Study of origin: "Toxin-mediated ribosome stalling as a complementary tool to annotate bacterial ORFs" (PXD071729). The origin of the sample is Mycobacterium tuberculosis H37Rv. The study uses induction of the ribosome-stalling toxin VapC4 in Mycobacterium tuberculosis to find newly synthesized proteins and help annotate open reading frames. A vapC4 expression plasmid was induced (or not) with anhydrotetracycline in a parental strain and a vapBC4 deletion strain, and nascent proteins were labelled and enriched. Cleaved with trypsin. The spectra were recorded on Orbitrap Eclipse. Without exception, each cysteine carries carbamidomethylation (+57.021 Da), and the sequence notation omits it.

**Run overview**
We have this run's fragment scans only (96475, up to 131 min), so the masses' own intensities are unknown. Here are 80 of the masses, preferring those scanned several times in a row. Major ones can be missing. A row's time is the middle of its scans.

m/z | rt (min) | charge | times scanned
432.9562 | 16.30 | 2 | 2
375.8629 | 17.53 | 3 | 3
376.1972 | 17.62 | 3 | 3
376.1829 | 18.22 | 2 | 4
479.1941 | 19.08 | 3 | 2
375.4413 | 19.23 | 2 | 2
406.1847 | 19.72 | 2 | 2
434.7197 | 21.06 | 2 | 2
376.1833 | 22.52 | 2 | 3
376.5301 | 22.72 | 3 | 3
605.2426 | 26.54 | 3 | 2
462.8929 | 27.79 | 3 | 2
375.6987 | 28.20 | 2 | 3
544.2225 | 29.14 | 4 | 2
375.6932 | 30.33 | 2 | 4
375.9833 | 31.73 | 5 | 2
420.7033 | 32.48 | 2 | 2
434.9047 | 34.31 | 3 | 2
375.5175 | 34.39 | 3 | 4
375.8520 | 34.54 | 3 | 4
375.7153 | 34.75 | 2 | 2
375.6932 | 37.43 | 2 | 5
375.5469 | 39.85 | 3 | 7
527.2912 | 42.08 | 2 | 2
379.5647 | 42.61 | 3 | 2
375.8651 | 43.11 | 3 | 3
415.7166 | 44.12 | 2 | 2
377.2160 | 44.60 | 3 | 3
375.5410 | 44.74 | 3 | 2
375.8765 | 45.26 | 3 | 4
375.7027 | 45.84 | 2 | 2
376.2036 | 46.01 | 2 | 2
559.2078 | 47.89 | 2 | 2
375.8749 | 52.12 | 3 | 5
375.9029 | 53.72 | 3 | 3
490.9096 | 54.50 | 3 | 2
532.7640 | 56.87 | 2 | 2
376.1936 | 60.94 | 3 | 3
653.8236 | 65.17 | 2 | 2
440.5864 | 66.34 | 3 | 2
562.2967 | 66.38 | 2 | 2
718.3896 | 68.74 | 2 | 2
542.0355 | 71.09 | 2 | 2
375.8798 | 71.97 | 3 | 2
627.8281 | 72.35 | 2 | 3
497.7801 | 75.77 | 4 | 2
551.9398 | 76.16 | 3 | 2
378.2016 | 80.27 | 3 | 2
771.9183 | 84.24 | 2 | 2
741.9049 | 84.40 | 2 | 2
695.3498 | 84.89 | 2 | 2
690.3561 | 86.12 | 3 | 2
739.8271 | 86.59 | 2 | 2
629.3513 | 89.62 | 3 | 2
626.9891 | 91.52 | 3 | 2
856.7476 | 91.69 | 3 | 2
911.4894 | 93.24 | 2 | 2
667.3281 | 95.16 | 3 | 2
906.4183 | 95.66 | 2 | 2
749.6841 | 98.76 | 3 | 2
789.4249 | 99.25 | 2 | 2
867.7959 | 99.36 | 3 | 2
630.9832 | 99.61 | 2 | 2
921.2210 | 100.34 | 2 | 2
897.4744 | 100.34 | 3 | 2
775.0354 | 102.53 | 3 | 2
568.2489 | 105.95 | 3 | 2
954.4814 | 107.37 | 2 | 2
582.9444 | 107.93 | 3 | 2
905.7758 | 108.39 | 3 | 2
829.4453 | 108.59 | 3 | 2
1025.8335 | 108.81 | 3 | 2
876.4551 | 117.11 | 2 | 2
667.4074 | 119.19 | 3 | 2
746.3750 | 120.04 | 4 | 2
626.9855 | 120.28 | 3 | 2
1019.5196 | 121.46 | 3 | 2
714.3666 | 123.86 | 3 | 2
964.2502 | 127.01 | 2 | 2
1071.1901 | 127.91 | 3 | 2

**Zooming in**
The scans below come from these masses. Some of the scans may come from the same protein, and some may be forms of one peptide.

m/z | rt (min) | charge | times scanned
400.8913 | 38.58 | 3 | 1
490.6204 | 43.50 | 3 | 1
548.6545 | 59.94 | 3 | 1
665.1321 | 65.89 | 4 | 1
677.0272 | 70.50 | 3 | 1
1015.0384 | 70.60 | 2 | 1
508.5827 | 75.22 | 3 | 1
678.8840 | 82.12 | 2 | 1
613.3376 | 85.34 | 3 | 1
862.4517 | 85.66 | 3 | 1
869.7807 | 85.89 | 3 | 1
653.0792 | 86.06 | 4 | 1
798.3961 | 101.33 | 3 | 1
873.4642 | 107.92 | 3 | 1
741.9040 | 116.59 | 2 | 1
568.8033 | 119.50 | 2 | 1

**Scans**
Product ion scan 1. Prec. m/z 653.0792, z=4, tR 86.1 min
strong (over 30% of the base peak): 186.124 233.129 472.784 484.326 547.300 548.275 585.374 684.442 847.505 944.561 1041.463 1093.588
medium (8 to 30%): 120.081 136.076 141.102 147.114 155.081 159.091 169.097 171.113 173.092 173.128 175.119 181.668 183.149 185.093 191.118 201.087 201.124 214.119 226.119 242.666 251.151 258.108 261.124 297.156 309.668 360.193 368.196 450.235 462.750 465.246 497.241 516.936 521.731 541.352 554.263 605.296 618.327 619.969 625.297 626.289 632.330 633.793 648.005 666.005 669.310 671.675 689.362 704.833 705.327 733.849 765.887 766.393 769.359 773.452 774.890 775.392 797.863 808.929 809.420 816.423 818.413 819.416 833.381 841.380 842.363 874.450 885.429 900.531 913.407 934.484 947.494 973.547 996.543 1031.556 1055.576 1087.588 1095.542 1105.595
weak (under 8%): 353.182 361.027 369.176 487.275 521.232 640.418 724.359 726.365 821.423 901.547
Annotation: none made
Candidate peptides: unassigned

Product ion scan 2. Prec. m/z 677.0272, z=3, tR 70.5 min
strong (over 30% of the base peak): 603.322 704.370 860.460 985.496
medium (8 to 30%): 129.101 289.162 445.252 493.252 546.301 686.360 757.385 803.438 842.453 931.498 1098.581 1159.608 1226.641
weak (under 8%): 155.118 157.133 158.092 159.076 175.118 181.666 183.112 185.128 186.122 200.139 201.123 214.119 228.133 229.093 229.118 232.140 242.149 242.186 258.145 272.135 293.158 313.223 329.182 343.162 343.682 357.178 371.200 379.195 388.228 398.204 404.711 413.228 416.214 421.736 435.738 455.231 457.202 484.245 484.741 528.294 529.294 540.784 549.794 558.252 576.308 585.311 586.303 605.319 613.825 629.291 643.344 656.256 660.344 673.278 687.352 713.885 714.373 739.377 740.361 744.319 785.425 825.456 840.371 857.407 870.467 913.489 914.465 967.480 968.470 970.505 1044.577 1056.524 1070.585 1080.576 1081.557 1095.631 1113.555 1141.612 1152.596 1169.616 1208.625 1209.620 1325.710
Annotation: 175.118 -> y1 +R; 232.140 -> y2 +G; 289.162 -> y3 +G; 388.228 -> y4 +V; 445.252 -> y5 +G; 546.301 -> y6 +T; 603.322 -> y7 +G; 704.370 -> y8 +T; 803.438 -> y9 +V; 860.460 -> y10 +G; 931.498 -> y11 +A; 1044.577 -> y12 +L; 1159.608 -> y13 +D; 242.186 -> b2 +KL; 313.223 -> b3 +A; 529.294 -> b5 +SE; 643.344 -> b6 +N; 757.385 -> b7 +N; 379.195 -> b7^2; 870.467 -> b8 +I; 435.738 -> b8^2; 985.496 -> b9 +D; 493.252 -> b9^2; 1098.581 -> b10 +L; 549.794 -> b10^2; 1169.616 -> b11 +A; 585.311 -> b11^2; 1226.641 -> b12 +G; 613.825 -> b12^2; 1325.710 -> b13 +V; 713.885 -> b14^2 +T; 158.092 -> y1-17; 272.135 -> y3-17; 371.200 -> y4-17; 528.294 -> y6-18; 293.158 -> y7-18^2; 686.360 -> y8-18; 343.682 -> y8-18^2; 785.425 -> y9-18; 842.453 -> y10-18; 913.489 -> y11-18; 914.465 -> y11-17; 739.377 -> b7-18; 740.361 -> b7-17; 967.480 -> b9-18; 968.470 -> b9-17; 484.245 -> b9-18^2; 484.741 -> b9-17^2; 1080.576 -> b10-18; 1081.557 -> b10-17; 540.784 -> b10-18^2; 1152.596 -> b11-17; 576.308 -> b11-18^2; 1208.625 -> b12-18; 1209.620 -> b12-17; 1070.585 -> a10; 157.133 -> LA-28 internal; 159.076 -> AS internal; 183.112 -> VT-18 internal; 185.128 -> LA internal; 200.139 -> NI-28 internal; 201.123 -> VT internal; 214.119 -> GVG internal; 228.133 -> NI internal; 229.093 -> NN internal; 229.118 -> ID internal; 242.149 -> LAG internal; 258.145 -> GVT internal; 329.182 -> AGVT internal; 343.162 -> NID internal; 357.178 -> DLAG internal; 457.202 -> NNID internal
Candidate peptides:
- KLASENNIDLAGVTGTGVGGR, probability 99%
From: Dihydrolipoyllysine-residue acetyltransferase component of pyruvate dehydrogenase complex (dlaT, P9WIS7)

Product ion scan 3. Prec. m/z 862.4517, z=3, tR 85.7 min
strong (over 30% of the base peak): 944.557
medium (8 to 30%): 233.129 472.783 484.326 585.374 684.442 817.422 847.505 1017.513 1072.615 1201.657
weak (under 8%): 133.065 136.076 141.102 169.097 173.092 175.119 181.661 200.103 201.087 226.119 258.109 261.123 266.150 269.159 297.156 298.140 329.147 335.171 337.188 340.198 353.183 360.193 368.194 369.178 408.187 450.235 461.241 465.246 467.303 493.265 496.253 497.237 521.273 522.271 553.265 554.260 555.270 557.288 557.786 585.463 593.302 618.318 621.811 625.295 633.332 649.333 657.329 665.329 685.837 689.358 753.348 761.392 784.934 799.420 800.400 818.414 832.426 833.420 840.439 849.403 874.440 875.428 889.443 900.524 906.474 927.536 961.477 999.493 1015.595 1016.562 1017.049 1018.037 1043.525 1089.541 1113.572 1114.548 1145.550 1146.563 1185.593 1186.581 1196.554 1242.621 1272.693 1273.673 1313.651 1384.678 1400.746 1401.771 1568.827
Annotation: 175.119 -> y1 +R; 484.326 -> y4 +PLV; 585.374 -> y5 +T; 684.442 -> y6 +V; 847.505 -> y7 +Y; 944.557 -> y8 +P; 472.783 -> y8^2; 1015.595 -> y9 +A; 1072.615 -> y10 +G; 1201.657 -> y11 +E; 1272.693 -> y12 +A; 1400.746 -> y14 +GA; 1568.827 -> y16 +PA; 784.934 -> y16^2; 1017.049 -> y21^2; 201.087 -> b2 +AE; 298.140 -> b3 +P; 369.178 -> b4 +A; 553.265 -> b6 +PS; 818.414 -> b9 +PPA; 889.443 -> b10 +A; 1017.513 -> b11 +Q; 1114.548 -> b12 +P; 1185.593 -> b13 +A; 1242.621 -> b14 +G; 1313.651 -> b15 +A; 1384.678 -> b16 +A; 467.303 -> y4-17; 927.536 -> y8-17; 840.439 -> y17-17^2; 800.400 -> b9-18; 999.493 -> b11-18; 173.092 -> a2; 141.102 -> PA-28 internal; 169.097 -> PA internal; 200.103 -> AQ internal; 226.119 -> QP internal; 233.129 -> PY-28 internal; 258.109 -> AEG internal; 261.123 -> PY internal; 266.150 -> PAP internal; 297.156 -> AQP internal; 329.147 -> GAAE internal; 337.188 -> PPAA internal; 353.183 -> PAPS internal; 360.193 -> PYV internal; 368.194 -> PAAQ internal; 450.235 -> PAPSP internal; 461.241 -> PYVT internal; 465.246 -> PPAAQ internal; 497.237 -> PAGAAE internal; 521.273 -> PSPPAA internal; 136.076 -> imm Y
Candidate peptides:
- AEPAPSPPAAQPAGAAEGAPYVTPLVR, probability 99%
From: Dihydrolipoyllysine-residue acetyltransferase component of pyruvate dehydrogenase complex (dlaT, P9WIS7)

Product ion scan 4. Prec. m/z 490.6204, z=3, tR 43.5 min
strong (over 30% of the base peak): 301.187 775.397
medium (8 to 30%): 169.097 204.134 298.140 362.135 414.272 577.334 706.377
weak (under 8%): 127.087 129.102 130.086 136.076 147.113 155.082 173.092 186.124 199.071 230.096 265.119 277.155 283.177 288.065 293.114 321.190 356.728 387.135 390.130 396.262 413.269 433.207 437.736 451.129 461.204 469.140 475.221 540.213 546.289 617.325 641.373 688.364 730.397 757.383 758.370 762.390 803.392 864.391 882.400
Annotation: 147.113 -> y1 +K; 546.289 -> y5; 617.325 -> y6 +A; 641.373 -> b5; 321.190 -> b5^2; 129.102 -> y1-18; 130.086 -> y1-17; 127.087 -> b2-17^2
Candidate peptides:
- IRKQDVLAAAEQK, probability 90%
From: Dihydrolipoyllysine-residue acetyltransferase component of pyruvate dehydrogenase complex (dlaT, P9WIS7)

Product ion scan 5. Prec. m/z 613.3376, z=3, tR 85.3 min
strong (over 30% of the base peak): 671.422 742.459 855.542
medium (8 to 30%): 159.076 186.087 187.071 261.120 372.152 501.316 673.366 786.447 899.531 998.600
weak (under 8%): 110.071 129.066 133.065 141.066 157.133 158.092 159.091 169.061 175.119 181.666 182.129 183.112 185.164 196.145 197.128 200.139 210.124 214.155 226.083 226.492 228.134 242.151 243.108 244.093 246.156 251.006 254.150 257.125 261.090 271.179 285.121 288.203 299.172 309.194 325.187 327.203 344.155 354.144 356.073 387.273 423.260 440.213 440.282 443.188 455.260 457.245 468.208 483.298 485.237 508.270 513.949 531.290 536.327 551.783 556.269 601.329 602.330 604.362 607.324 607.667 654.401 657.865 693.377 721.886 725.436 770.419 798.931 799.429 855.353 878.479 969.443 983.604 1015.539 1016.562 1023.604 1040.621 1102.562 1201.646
Annotation: 175.119 -> y1 +R; 536.327 -> y4 +YVV; 878.479 -> y8; 1015.539 -> y9 +H; 508.270 -> y9^2; 1102.562 -> y10 +S; 551.783 -> y10^2; 1201.646 -> y11 +V; 601.329 -> y11^2; 657.865 -> y12^2 +I; 693.377 -> y13^2 +A; 721.886 -> y14^2 +G; 770.419 -> y15^2 +P; 513.949 -> y15^3; 798.931 -> y16^2 +G; 242.151 -> b2 +QL; 299.172 -> b3 +G; 158.092 -> y1-17; 214.155 -> a2; 271.179 -> a3; 607.324 -> precursor-18^3; 607.667 -> precursor-17^3; 110.071 -> imm H; 799.429 -> y16^2 M+1
Candidate peptides:
- QLGPGAIVSHGGIDYVVR, probability 90%
From: Uncharacterized protein Rv2597 (Rv2597, P9WL73)
Probably co-isolated: QVVILAAGLDAR (2+), giving 228.134 -> b2; 246.156 -> y2; 327.203 -> b3; 531.290 -> y5; 602.330 -> y6; 673.366 -> y7; 786.447 -> y8; 899.531 -> y9; 998.600 -> y10

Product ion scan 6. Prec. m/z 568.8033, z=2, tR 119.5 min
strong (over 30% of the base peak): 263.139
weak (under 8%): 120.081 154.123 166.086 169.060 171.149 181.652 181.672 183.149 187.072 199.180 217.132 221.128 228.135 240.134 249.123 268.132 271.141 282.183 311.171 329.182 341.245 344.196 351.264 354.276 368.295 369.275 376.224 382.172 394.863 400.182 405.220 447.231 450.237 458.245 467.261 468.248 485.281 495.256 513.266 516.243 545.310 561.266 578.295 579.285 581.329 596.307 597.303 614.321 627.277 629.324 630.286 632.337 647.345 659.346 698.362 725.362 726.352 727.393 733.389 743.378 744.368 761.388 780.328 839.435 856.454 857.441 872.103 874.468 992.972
Annotation: 166.086 -> y1 +F; 263.139 -> y2 +P; 376.224 -> y3 +L; 187.072 -> b2 +EG; 400.182 -> b4 +VN; 513.266 -> b5 +L; 614.321 -> b6 +T; 761.388 -> b7 +F; 874.468 -> b8 +L; 169.060 -> b2-18; 268.132 -> b3-18; 382.172 -> b4-18; 495.256 -> b5-18; 596.307 -> b6-18; 743.378 -> b7-18; 744.368 -> b7-17; 856.454 -> b8-18; 857.441 -> b8-17; 733.389 -> a7; 221.128 -> TF-28 internal; 228.135 -> NL internal; 249.123 -> TF internal; 271.141 -> GVN internal; 311.171 -> NLT-18 internal; 329.182 -> NLT internal; 120.081 -> imm F
Candidate peptides:
- EGVNLTFLPF, probability 99%
From: Dihydrolipoyllysine-residue acetyltransferase component of pyruvate dehydrogenase complex (dlaT, P9WIS7)

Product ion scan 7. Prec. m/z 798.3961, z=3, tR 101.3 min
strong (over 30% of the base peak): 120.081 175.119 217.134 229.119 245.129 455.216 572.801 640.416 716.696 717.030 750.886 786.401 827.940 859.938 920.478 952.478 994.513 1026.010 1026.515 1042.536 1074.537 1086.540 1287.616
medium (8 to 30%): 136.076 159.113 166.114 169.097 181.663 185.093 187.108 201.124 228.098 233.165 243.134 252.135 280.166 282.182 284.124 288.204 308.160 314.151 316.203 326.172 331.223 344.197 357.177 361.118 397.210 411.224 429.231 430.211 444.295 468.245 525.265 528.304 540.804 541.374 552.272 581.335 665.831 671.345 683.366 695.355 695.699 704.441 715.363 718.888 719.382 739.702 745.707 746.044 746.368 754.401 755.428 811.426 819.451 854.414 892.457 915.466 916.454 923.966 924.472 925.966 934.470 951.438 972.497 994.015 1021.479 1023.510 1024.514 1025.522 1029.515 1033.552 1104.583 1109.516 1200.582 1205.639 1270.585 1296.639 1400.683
Annotation: none made
Candidate peptides: unknown

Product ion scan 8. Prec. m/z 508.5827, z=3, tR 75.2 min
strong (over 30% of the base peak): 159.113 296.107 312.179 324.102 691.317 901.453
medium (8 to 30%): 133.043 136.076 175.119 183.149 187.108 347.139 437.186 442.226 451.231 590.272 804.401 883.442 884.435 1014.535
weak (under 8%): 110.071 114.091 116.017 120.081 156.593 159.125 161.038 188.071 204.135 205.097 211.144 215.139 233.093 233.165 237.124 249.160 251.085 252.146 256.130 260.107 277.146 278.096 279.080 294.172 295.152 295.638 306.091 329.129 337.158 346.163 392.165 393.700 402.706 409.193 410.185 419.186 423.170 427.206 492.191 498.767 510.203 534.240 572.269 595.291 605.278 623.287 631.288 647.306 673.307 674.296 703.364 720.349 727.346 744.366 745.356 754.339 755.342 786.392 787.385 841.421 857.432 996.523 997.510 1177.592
Annotation: 175.119 -> y1 +R; 312.179 -> y2 +H; 156.593 -> y2^2; 427.206 -> y3 +D; 590.272 -> y4 +Y; 295.638 -> y4^2; 691.317 -> y5 +T; 346.163 -> y5^2; 804.401 -> y6 +L; 402.706 -> y6^2; 901.453 -> y7 +P; 451.231 -> y7^2; 1014.535 -> y8 +L; 1177.592 -> y9 +Y; 187.108 -> b2 +SV; 347.139 -> b3 +C; 510.203 -> b4 +Y; 623.287 -> b5 +L; 295.152 -> y2-17; 409.193 -> y3-18; 673.307 -> y5-18; 674.296 -> y5-17; 337.158 -> y5-18^2; 786.392 -> y6-18; 393.700 -> y6-18^2; 883.442 -> y7-18; 884.435 -> y7-17; 442.226 -> y7-18^2; 996.523 -> y8-18; 997.510 -> y8-17; 498.767 -> y8-18^2; 329.129 -> b3-18; 492.191 -> b4-18; 605.278 -> b5-18; 159.113 -> a2; 595.291 -> a5; 183.149 -> LP-28 internal; 211.144 -> LP internal; 215.139 -> LT internal; 260.107 -> VC internal; 296.107 -> CY-28 internal; 324.102 -> CY internal; 423.170 -> VCY internal; 437.186 -> CYL internal; 534.240 -> CYLP internal; 727.346 -> PLTYDH internal; 110.071 -> imm H; 133.043 -> imm C(cam); 136.076 -> imm Y
Candidate peptides:
- SVCYLPLTYDHR, probability 99%
From: Dihydrolipoyllysine-residue acetyltransferase component of pyruvate dehydrogenase complex (dlaT, P9WIS7)

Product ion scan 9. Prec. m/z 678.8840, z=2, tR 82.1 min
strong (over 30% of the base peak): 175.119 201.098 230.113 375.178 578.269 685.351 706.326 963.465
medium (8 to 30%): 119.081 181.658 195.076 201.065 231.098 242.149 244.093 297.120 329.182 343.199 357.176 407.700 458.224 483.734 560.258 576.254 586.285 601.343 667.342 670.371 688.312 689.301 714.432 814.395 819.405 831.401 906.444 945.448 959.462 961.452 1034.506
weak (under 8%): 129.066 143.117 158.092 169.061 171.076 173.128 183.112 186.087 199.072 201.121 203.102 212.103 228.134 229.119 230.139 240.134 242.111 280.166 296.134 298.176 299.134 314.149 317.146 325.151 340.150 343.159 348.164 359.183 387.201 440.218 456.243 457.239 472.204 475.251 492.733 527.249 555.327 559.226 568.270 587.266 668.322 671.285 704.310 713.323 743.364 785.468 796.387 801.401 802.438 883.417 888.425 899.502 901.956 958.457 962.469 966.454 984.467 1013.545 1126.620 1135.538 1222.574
Annotation: none made
Candidate peptides: no confident match

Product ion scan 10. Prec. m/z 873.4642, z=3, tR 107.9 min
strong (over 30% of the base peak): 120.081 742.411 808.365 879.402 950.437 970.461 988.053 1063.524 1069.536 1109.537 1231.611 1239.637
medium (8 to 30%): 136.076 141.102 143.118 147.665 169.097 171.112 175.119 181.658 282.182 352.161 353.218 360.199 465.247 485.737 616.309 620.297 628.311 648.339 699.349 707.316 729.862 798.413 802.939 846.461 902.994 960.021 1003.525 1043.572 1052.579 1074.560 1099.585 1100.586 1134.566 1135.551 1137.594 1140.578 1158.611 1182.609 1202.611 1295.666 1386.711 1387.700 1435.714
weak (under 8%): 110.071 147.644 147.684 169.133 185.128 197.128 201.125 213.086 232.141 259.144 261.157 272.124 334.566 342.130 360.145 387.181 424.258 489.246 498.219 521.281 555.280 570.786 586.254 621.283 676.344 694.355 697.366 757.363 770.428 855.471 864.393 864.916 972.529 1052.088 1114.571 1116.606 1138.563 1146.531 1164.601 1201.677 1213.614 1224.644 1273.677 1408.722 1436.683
Annotation: 175.119 -> y1 +R; 972.529 -> y10; 1043.572 -> y11 +A; 1158.611 -> y12 +D; 1295.666 -> y13 +H; 648.339 -> y13^2; 802.939 -> y16^2 +PVI; 846.461 -> y17^2 +S; 902.994 -> y18^2 +L; 988.053 -> y20^2 +GL; 1052.088 -> y21^2 +Q; 1116.606 -> y22^2 +E; 1224.644 -> y24^2 +DT; 171.112 -> b2 +AV; 387.181 -> b4 +DT; 498.219 -> b5-18; 1213.614 -> b25-18^2; 143.118 -> a2; 110.071 -> imm H
Candidate peptides:
- AVDTEQGLLSPVIHDAGDLSLAGLAR, probability 90%
From: Dihydrolipoyllysine-residue acetyltransferase component of pyruvate dehydrogenase complex (dlaT, P9WIS7)

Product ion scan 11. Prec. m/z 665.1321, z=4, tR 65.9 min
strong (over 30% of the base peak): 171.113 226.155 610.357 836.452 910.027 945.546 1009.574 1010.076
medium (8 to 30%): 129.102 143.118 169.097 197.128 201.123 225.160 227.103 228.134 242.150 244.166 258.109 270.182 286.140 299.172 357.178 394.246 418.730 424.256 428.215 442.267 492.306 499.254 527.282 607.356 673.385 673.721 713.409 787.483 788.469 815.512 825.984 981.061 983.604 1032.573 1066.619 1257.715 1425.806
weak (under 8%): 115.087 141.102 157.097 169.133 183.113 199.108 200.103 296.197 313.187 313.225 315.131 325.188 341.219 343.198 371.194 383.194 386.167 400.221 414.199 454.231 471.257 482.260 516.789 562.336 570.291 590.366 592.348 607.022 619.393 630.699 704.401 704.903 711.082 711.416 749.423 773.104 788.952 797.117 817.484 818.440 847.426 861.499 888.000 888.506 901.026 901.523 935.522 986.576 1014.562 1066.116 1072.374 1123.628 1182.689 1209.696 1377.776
Annotation: 244.166 -> y2 +PK; 442.267 -> y4 +PT; 610.357 -> y6 +PA; 836.452 -> y8 +PE; 418.730 -> y8^2; 935.522 -> y9 +V; 1032.573 -> y10 +P; 516.789 -> y10^2; 1257.715 -> y12 +PK; 1425.806 -> y14 +PA; 713.409 -> y14^2; 825.984 -> y16^2 +PK; 861.499 -> y17^2 +A; 910.027 -> y18^2 +P; 607.022 -> y18^3; 945.546 -> y19^2 +A; 630.699 -> y19^3; 981.061 -> y20^2 +A; 1009.574 -> y21^2 +G; 673.385 -> y21^3; 1066.116 -> y22^2 +I; 711.082 -> y22^3; 1123.628 -> y23^2 +D; 773.104 -> y24^3 +A; 171.113 -> b2 +IG; 270.182 -> b3 +V; 341.219 -> b4 +A; 527.282 -> b6 +AD; 749.423 -> b17^2; 129.102 -> y1-18; 226.155 -> y2-18; 424.256 -> y4-18; 592.348 -> y6-18; 818.440 -> y8-18; 1014.562 -> y10-18; 704.401 -> y14-18^2; 704.903 -> y14-17^2; 901.026 -> y18-18^2; 901.523 -> y18-17^2; 394.246 -> b5-18; 143.118 -> a2; 313.225 -> a4; 141.102 -> AP-28 internal; 157.097 -> GV internal; 169.097 -> AP internal; 169.133 -> PV-28 internal; 197.128 -> PV internal; 199.108 -> PT internal; 200.103 -> GAA internal; 227.103 -> PE internal; 228.134 -> GVA internal; 242.150 -> VAA internal; 258.109 -> AAD internal; 286.140 -> DIG internal; 299.172 -> GVAA internal; 313.187 -> IGAA internal; 357.178 -> VAAD internal; 371.194 -> AADI internal; 562.336 -> PAPKPA internal; 590.366 -> PAPKPV internal; 619.393 -> PKPAPK internal; 607.356 -> y18^3 M+1; 673.721 -> y21^3 M+1; 711.416 -> y22^3 M+1; 1010.076 -> y21^2 M+1; 1066.619 -> y22^2 M+1
Candidate peptides:
- IGVAADIGAAPAPKPAPKPVPEPAPTPK, probability 99%
From: Dihydrolipoyllysine-residue acetyltransferase component of pyruvate dehydrogenase complex (dlaT, P9WIS7)

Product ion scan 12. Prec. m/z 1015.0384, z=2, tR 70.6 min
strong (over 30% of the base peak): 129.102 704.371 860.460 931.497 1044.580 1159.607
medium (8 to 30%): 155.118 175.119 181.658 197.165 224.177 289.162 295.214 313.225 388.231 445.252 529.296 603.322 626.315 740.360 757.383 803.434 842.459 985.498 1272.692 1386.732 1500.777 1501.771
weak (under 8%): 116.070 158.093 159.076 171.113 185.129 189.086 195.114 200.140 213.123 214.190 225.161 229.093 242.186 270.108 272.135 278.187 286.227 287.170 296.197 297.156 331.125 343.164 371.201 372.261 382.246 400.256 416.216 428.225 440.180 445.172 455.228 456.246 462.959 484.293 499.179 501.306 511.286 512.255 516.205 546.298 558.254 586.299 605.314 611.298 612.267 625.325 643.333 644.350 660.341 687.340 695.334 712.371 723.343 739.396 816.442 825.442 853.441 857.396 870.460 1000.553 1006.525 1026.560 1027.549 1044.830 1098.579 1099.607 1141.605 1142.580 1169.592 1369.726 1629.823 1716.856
Same neutral mass as scan 2, in a different charge state and at about the same time. The peaks in common include that scan's y6, y7, y8, y9, y10, y11, y12 and y13.
Annotation: 175.119 -> y1 +R; 289.162 -> y3 +GG; 388.231 -> y4 +V; 445.252 -> y5 +G; 546.298 -> y6 +T; 603.322 -> y7 +G; 704.371 -> y8 +T; 803.434 -> y9 +V; 860.460 -> y10 +G; 931.497 -> y11 +A; 1044.580 -> y12 +L; 1159.607 -> y13 +D; 1272.692 -> y14 +I; 1386.732 -> y15 +N; 1500.777 -> y16 +N; 1629.823 -> y17 +E; 1716.856 -> y18 +S; 242.186 -> b2 +KL; 313.225 -> b3 +A; 400.256 -> b4 +S; 529.296 -> b5 +E; 757.383 -> b7 +NN; 985.498 -> b9 +ID; 1098.579 -> b10 +L; 158.093 -> y1-17; 272.135 -> y3-17; 371.201 -> y4-17; 428.225 -> y5-17; 586.299 -> y7-17; 687.340 -> y8-17; 1027.549 -> y12-17; 1141.605 -> y13-18; 1142.580 -> y13-17; 224.177 -> b2-18; 225.161 -> b2-17; 295.214 -> b3-18; 296.197 -> b3-17; 382.246 -> b4-18; 511.286 -> b5-18; 625.325 -> b6-18; 626.315 -> b6-17; 740.360 -> b7-17; 853.441 -> b8-17; 605.314 -> b12-17^2; 214.190 -> a2; 372.261 -> a4; 501.306 -> a5; 1006.525 -> precursor-17^2; 159.076 -> AS internal; 185.129 -> LA internal; 229.093 -> NN internal; 331.125 -> SEN internal; 343.164 -> NID internal; 445.172 -> SENN internal; 456.246 -> NIDL internal; 1501.771 -> y16 M+1
Candidate peptides:
- KLASENNIDLAGVTGTGVGGR, probability 99%
From: Dihydrolipoyllysine-residue acetyltransferase component of pyruvate dehydrogenase complex (dlaT, P9WIS7)

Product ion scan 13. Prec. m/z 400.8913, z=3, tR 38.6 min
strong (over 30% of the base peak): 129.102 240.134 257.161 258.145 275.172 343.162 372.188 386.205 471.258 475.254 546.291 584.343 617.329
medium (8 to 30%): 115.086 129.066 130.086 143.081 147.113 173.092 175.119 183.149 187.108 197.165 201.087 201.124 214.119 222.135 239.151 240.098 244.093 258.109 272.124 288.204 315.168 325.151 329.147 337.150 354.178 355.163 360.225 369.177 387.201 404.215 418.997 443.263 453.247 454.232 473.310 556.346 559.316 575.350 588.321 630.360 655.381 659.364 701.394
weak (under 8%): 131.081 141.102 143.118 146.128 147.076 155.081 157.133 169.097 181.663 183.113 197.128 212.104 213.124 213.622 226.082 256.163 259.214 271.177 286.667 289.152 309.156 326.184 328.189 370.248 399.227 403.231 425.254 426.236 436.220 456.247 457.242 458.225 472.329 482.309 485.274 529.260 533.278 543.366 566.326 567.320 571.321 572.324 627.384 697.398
Compared with scan 4, this peptide measures about 269.19 Da lighter. The peaks in common include that scan's y1, y5 and y6. Moved by the same mass: scan 4's b5 to 372.188 (b3 here).
Annotation: 147.113 -> y1 +K; 275.172 -> y2 +Q; 404.215 -> y3 +E; 475.254 -> y4 +A; 546.291 -> y5 +A; 617.329 -> y6 +A; 257.161 -> b2 +KQ; 372.188 -> b3 +D; 471.258 -> b4 +V; 584.343 -> b5 +L; 655.381 -> b6 +A; 328.189 -> b6^2; 399.227 -> b8^2 +AA; 129.102 -> y1-18; 130.086 -> y1-17; 258.145 -> y2-17; 386.205 -> y3-18; 457.242 -> y4-18; 458.225 -> y4-17; 529.260 -> y5-17; 239.151 -> b2-18; 240.134 -> b2-17; 354.178 -> b3-18; 355.163 -> b3-17; 453.247 -> b4-18; 454.232 -> b4-17; 566.326 -> b5-18; 567.320 -> b5-17; 443.263 -> a4; 556.346 -> a5; 627.384 -> a6; 115.086 -> AA-28 internal; 143.081 -> AA internal; 173.092 -> AE-28 internal; 201.087 -> AE internal; 214.119 -> AAA internal; 240.098 -> EQ-18 internal; 244.093 -> QD internal; 258.109 -> EQ internal; 272.124 -> AAE internal; 329.147 -> AEQ internal; 343.162 -> QDV internal; 456.247 -> QDVL internal
Candidate peptides:
- KQDVLAAAEQK, probability 99%
From: Dihydrolipoyllysine-residue acetyltransferase component of pyruvate dehydrogenase complex (dlaT, P9WIS7)

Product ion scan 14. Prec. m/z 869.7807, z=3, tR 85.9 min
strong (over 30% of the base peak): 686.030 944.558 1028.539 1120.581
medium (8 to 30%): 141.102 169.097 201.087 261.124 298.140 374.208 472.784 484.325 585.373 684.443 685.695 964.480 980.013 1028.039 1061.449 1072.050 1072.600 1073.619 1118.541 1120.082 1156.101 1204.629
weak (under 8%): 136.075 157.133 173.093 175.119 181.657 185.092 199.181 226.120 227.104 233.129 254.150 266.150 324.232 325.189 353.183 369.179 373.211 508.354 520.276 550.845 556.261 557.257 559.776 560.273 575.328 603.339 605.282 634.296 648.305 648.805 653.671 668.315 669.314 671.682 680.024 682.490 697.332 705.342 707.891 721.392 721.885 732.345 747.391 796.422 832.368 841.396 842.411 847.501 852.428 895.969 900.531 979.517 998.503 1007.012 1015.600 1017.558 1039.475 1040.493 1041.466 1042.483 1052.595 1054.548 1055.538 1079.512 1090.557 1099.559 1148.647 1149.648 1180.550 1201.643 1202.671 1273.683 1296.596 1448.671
Compared with scan 3, the neutral mass is about 21.99 Da heavier. Shared peaks include scan 3's y1, y4, y5, y6, y7, y8, y8^2 and y9. Shifted by that mass, divided by the ion's charge: scan 3's y21^2 to 1028.039.
Annotation: 175.119 -> y1 +R; 484.325 -> y4 +PLV; 585.373 -> y5 +T; 684.443 -> y6 +V; 847.501 -> y7 +Y; 944.558 -> y8 +P; 472.784 -> y8^2; 1015.600 -> y9 +A; 747.391 -> y15^2; 979.517 -> y20^2; 1028.039 -> y21^2 +P; 1120.082 -> y23^2 +PS; 201.087 -> b2 +AE; 298.140 -> b3 +P; 369.179 -> b4 +A; 173.093 -> a2; 226.120 -> PAG internal; 266.150 -> PAP internal; 353.183 -> PAPS internal; 136.075 -> imm Y
Candidate peptides:
- AEPAPSPPAAQPAGAAEGAPYVTPLVR plus a sodium ion in place of a proton (+21.982 Da), site not determined, probability 90%
From: Dihydrolipoyllysine-residue acetyltransferase component of pyruvate dehydrogenase complex (dlaT, P9WIS7)

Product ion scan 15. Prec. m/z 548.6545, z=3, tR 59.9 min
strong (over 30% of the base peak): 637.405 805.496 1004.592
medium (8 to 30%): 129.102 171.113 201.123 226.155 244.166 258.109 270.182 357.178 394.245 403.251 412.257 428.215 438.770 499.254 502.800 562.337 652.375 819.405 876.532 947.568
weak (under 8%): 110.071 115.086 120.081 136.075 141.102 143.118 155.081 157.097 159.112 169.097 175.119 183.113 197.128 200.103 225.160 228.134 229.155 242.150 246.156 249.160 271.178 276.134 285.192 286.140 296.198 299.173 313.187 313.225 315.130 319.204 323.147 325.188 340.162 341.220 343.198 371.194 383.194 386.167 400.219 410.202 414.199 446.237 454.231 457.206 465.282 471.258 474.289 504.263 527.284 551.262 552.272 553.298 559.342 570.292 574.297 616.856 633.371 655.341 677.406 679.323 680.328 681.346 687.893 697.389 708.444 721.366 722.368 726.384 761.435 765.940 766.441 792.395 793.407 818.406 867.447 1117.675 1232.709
Relative to scan 11, this peptide measures about 1013.56 Da lighter. The peaks in common include scan 11's b2, b3, b4, b6 and y2. Shifted by that mass, divided by the ion's charge: scan 11's y16^2 to 319.204 (y6^2 here), y18^2 to 403.251 (y8^2 here), y19^2 to 438.770 (y9^2 here), y20^2 to 474.289 (y10^2 here), y21^2 to 502.800 (y11^2 here).
Annotation: 244.166 -> y2 +PK; 637.405 -> y6; 319.204 -> y6^2; 708.444 -> y7 +A; 805.496 -> y8 +P; 403.251 -> y8^2; 876.532 -> y9 +A; 438.770 -> y9^2; 947.568 -> y10 +A; 474.289 -> y10^2; 1004.592 -> y11 +G; 502.800 -> y11^2; 1117.675 -> y12 +I; 559.342 -> y12^2; 652.375 -> y14^2 +AD; 687.893 -> y15^2 +A; 765.940 -> y17^2 +GV; 171.113 -> b2 +IG; 270.182 -> b3 +V; 341.220 -> b4 +A; 412.257 -> b5 +A; 527.284 -> b6 +D; 697.389 -> b8 +IG; 1232.709 -> b14; 616.856 -> b14^2; 129.102 -> y1-18; 226.155 -> y2-18; 394.245 -> b5-18; 143.118 -> a2; 313.225 -> a4; 141.102 -> AP-28 internal; 157.097 -> GV internal; 169.097 -> AP internal; 200.103 -> GAA internal; 228.134 -> GVA internal; 242.150 -> VAA internal; 258.109 -> AAD internal; 286.140 -> DIG internal; 299.173 -> GVAA internal; 313.187 -> IGAA internal; 357.178 -> VAAD internal; 371.194 -> AADI internal; 562.337 -> PAPKPA internal; 766.441 -> y17^2 M+1
Candidate peptides:
- IGVAADIGAAPAPKPAPK, probability 99%
From: Dihydrolipoyllysine-residue acetyltransferase component of pyruvate dehydrogenase complex (dlaT, P9WIS7)

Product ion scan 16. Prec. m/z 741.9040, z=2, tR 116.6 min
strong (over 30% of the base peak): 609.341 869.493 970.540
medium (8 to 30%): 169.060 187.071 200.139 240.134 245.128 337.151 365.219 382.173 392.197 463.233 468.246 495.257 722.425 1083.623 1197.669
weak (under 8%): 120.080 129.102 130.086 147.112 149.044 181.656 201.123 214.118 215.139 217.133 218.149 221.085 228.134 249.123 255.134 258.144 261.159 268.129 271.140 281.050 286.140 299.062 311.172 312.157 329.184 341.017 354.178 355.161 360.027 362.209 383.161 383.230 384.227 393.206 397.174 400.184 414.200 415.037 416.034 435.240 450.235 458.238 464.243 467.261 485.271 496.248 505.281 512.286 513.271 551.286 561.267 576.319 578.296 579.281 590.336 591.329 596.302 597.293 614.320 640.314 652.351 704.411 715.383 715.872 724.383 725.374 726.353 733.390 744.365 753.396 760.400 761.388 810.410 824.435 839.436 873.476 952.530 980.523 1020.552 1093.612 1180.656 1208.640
Relative to scan 6, the neutral mass is about 346.20 Da heavier. Shared peaks include scan 6's b2, b4, b5, b6 and b7. Moved by the same mass: scan 6's y1 to 512.286 (y4 here), y2 to 609.341 (y5 here), y3 to 722.425 (y6 here).
Annotation: 147.112 -> y1 +K; 218.149 -> y2 +A; 365.219 -> y3 +F; 512.286 -> y4 +F; 609.341 -> y5 +P; 722.425 -> y6 +L; 869.493 -> y7 +F; 970.540 -> y8 +T; 1083.623 -> y9 +L; 1197.669 -> y10 +N; 187.071 -> b2 +EG; 286.140 -> b3 +V; 400.184 -> b4 +N; 513.271 -> b5 +L; 614.320 -> b6 +T; 761.388 -> b7 +F; 129.102 -> y1-18; 130.086 -> y1-17; 200.139 -> y2-18; 201.123 -> y2-17; 952.530 -> y8-18; 590.336 -> y10-18^2; 169.060 -> b2-18; 268.129 -> b3-18; 382.173 -> b4-18; 383.161 -> b4-17; 495.257 -> b5-18; 596.302 -> b6-18; 597.293 -> b6-17; 744.365 -> b7-17; 258.144 -> a3; 485.271 -> a5; 733.390 -> precursor-17^2; 214.118 -> VN internal; 215.139 -> LT internal; 217.133 -> PF-28 internal; 228.134 -> NL internal; 245.128 -> PF internal; 249.123 -> TF internal; 261.159 -> FL internal; 271.140 -> GVN internal; 311.172 -> NLT-18 internal; 329.184 -> NLT internal; 362.209 -> LTF internal; 384.227 -> GVNL internal; 392.197 -> PFF internal; 463.233 -> PFFA internal; 505.281 -> FLPF internal; 120.080 -> imm F
Candidate peptides:
- EGVNLTFLPFFAK, probability 99%
From: Dihydrolipoyllysine-residue acetyltransferase component of pyruvate dehydrogenase complex (dlaT, P9WIS7)

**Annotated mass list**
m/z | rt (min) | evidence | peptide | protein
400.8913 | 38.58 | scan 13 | KQDVLAAAEQK | dlaT
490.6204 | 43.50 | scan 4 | IRKQDVLAAAEQK | dlaT
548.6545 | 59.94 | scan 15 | IGVAADIGAAPAPKPAPK | dlaT
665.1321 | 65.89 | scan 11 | IGVAADIGAAPAPKPAPKPVPEPAPTPK | dlaT
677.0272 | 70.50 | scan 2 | KLASENNIDLAGVTGTGVGGR | dlaT
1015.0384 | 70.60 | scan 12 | KLASENNIDLAGVTGTGVGGR | dlaT
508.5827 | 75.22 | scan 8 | SVCYLPLTYDHR | dlaT
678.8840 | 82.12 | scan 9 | no label | -
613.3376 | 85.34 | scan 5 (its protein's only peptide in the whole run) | QLGPGAIVSHGGIDYVVR | Rv2597 (rests on one peptide)
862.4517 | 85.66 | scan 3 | AEPAPSPPAAQPAGAAEGAPYVTPLVR | dlaT
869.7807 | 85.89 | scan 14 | AEPAPSPPAAQPAGAAEGAPYVTPLVR plus a sodium ion in place of a proton (+21.982 Da), site not determined | dlaT
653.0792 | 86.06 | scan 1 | no label | -
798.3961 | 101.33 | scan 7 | no label | -
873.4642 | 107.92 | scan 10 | AVDTEQGLLSPVIHDAGDLSLAGLAR | dlaT
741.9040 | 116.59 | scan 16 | EGVNLTFLPFFAK | dlaT
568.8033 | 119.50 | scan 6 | EGVNLTFLPF | dlaT

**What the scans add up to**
- Scans 2, 3, 4, 6, 8, 10, 11, 12, 13, 14, 15 and 16: 10 peptides of Dihydrolipoyllysine-residue acetyltransferase component of pyruvate dehydrogenase complex (dlaT, P9WIS7). These scans cover residues 195-283, 368-380, 414-439 and 513-524 of its 553 residues.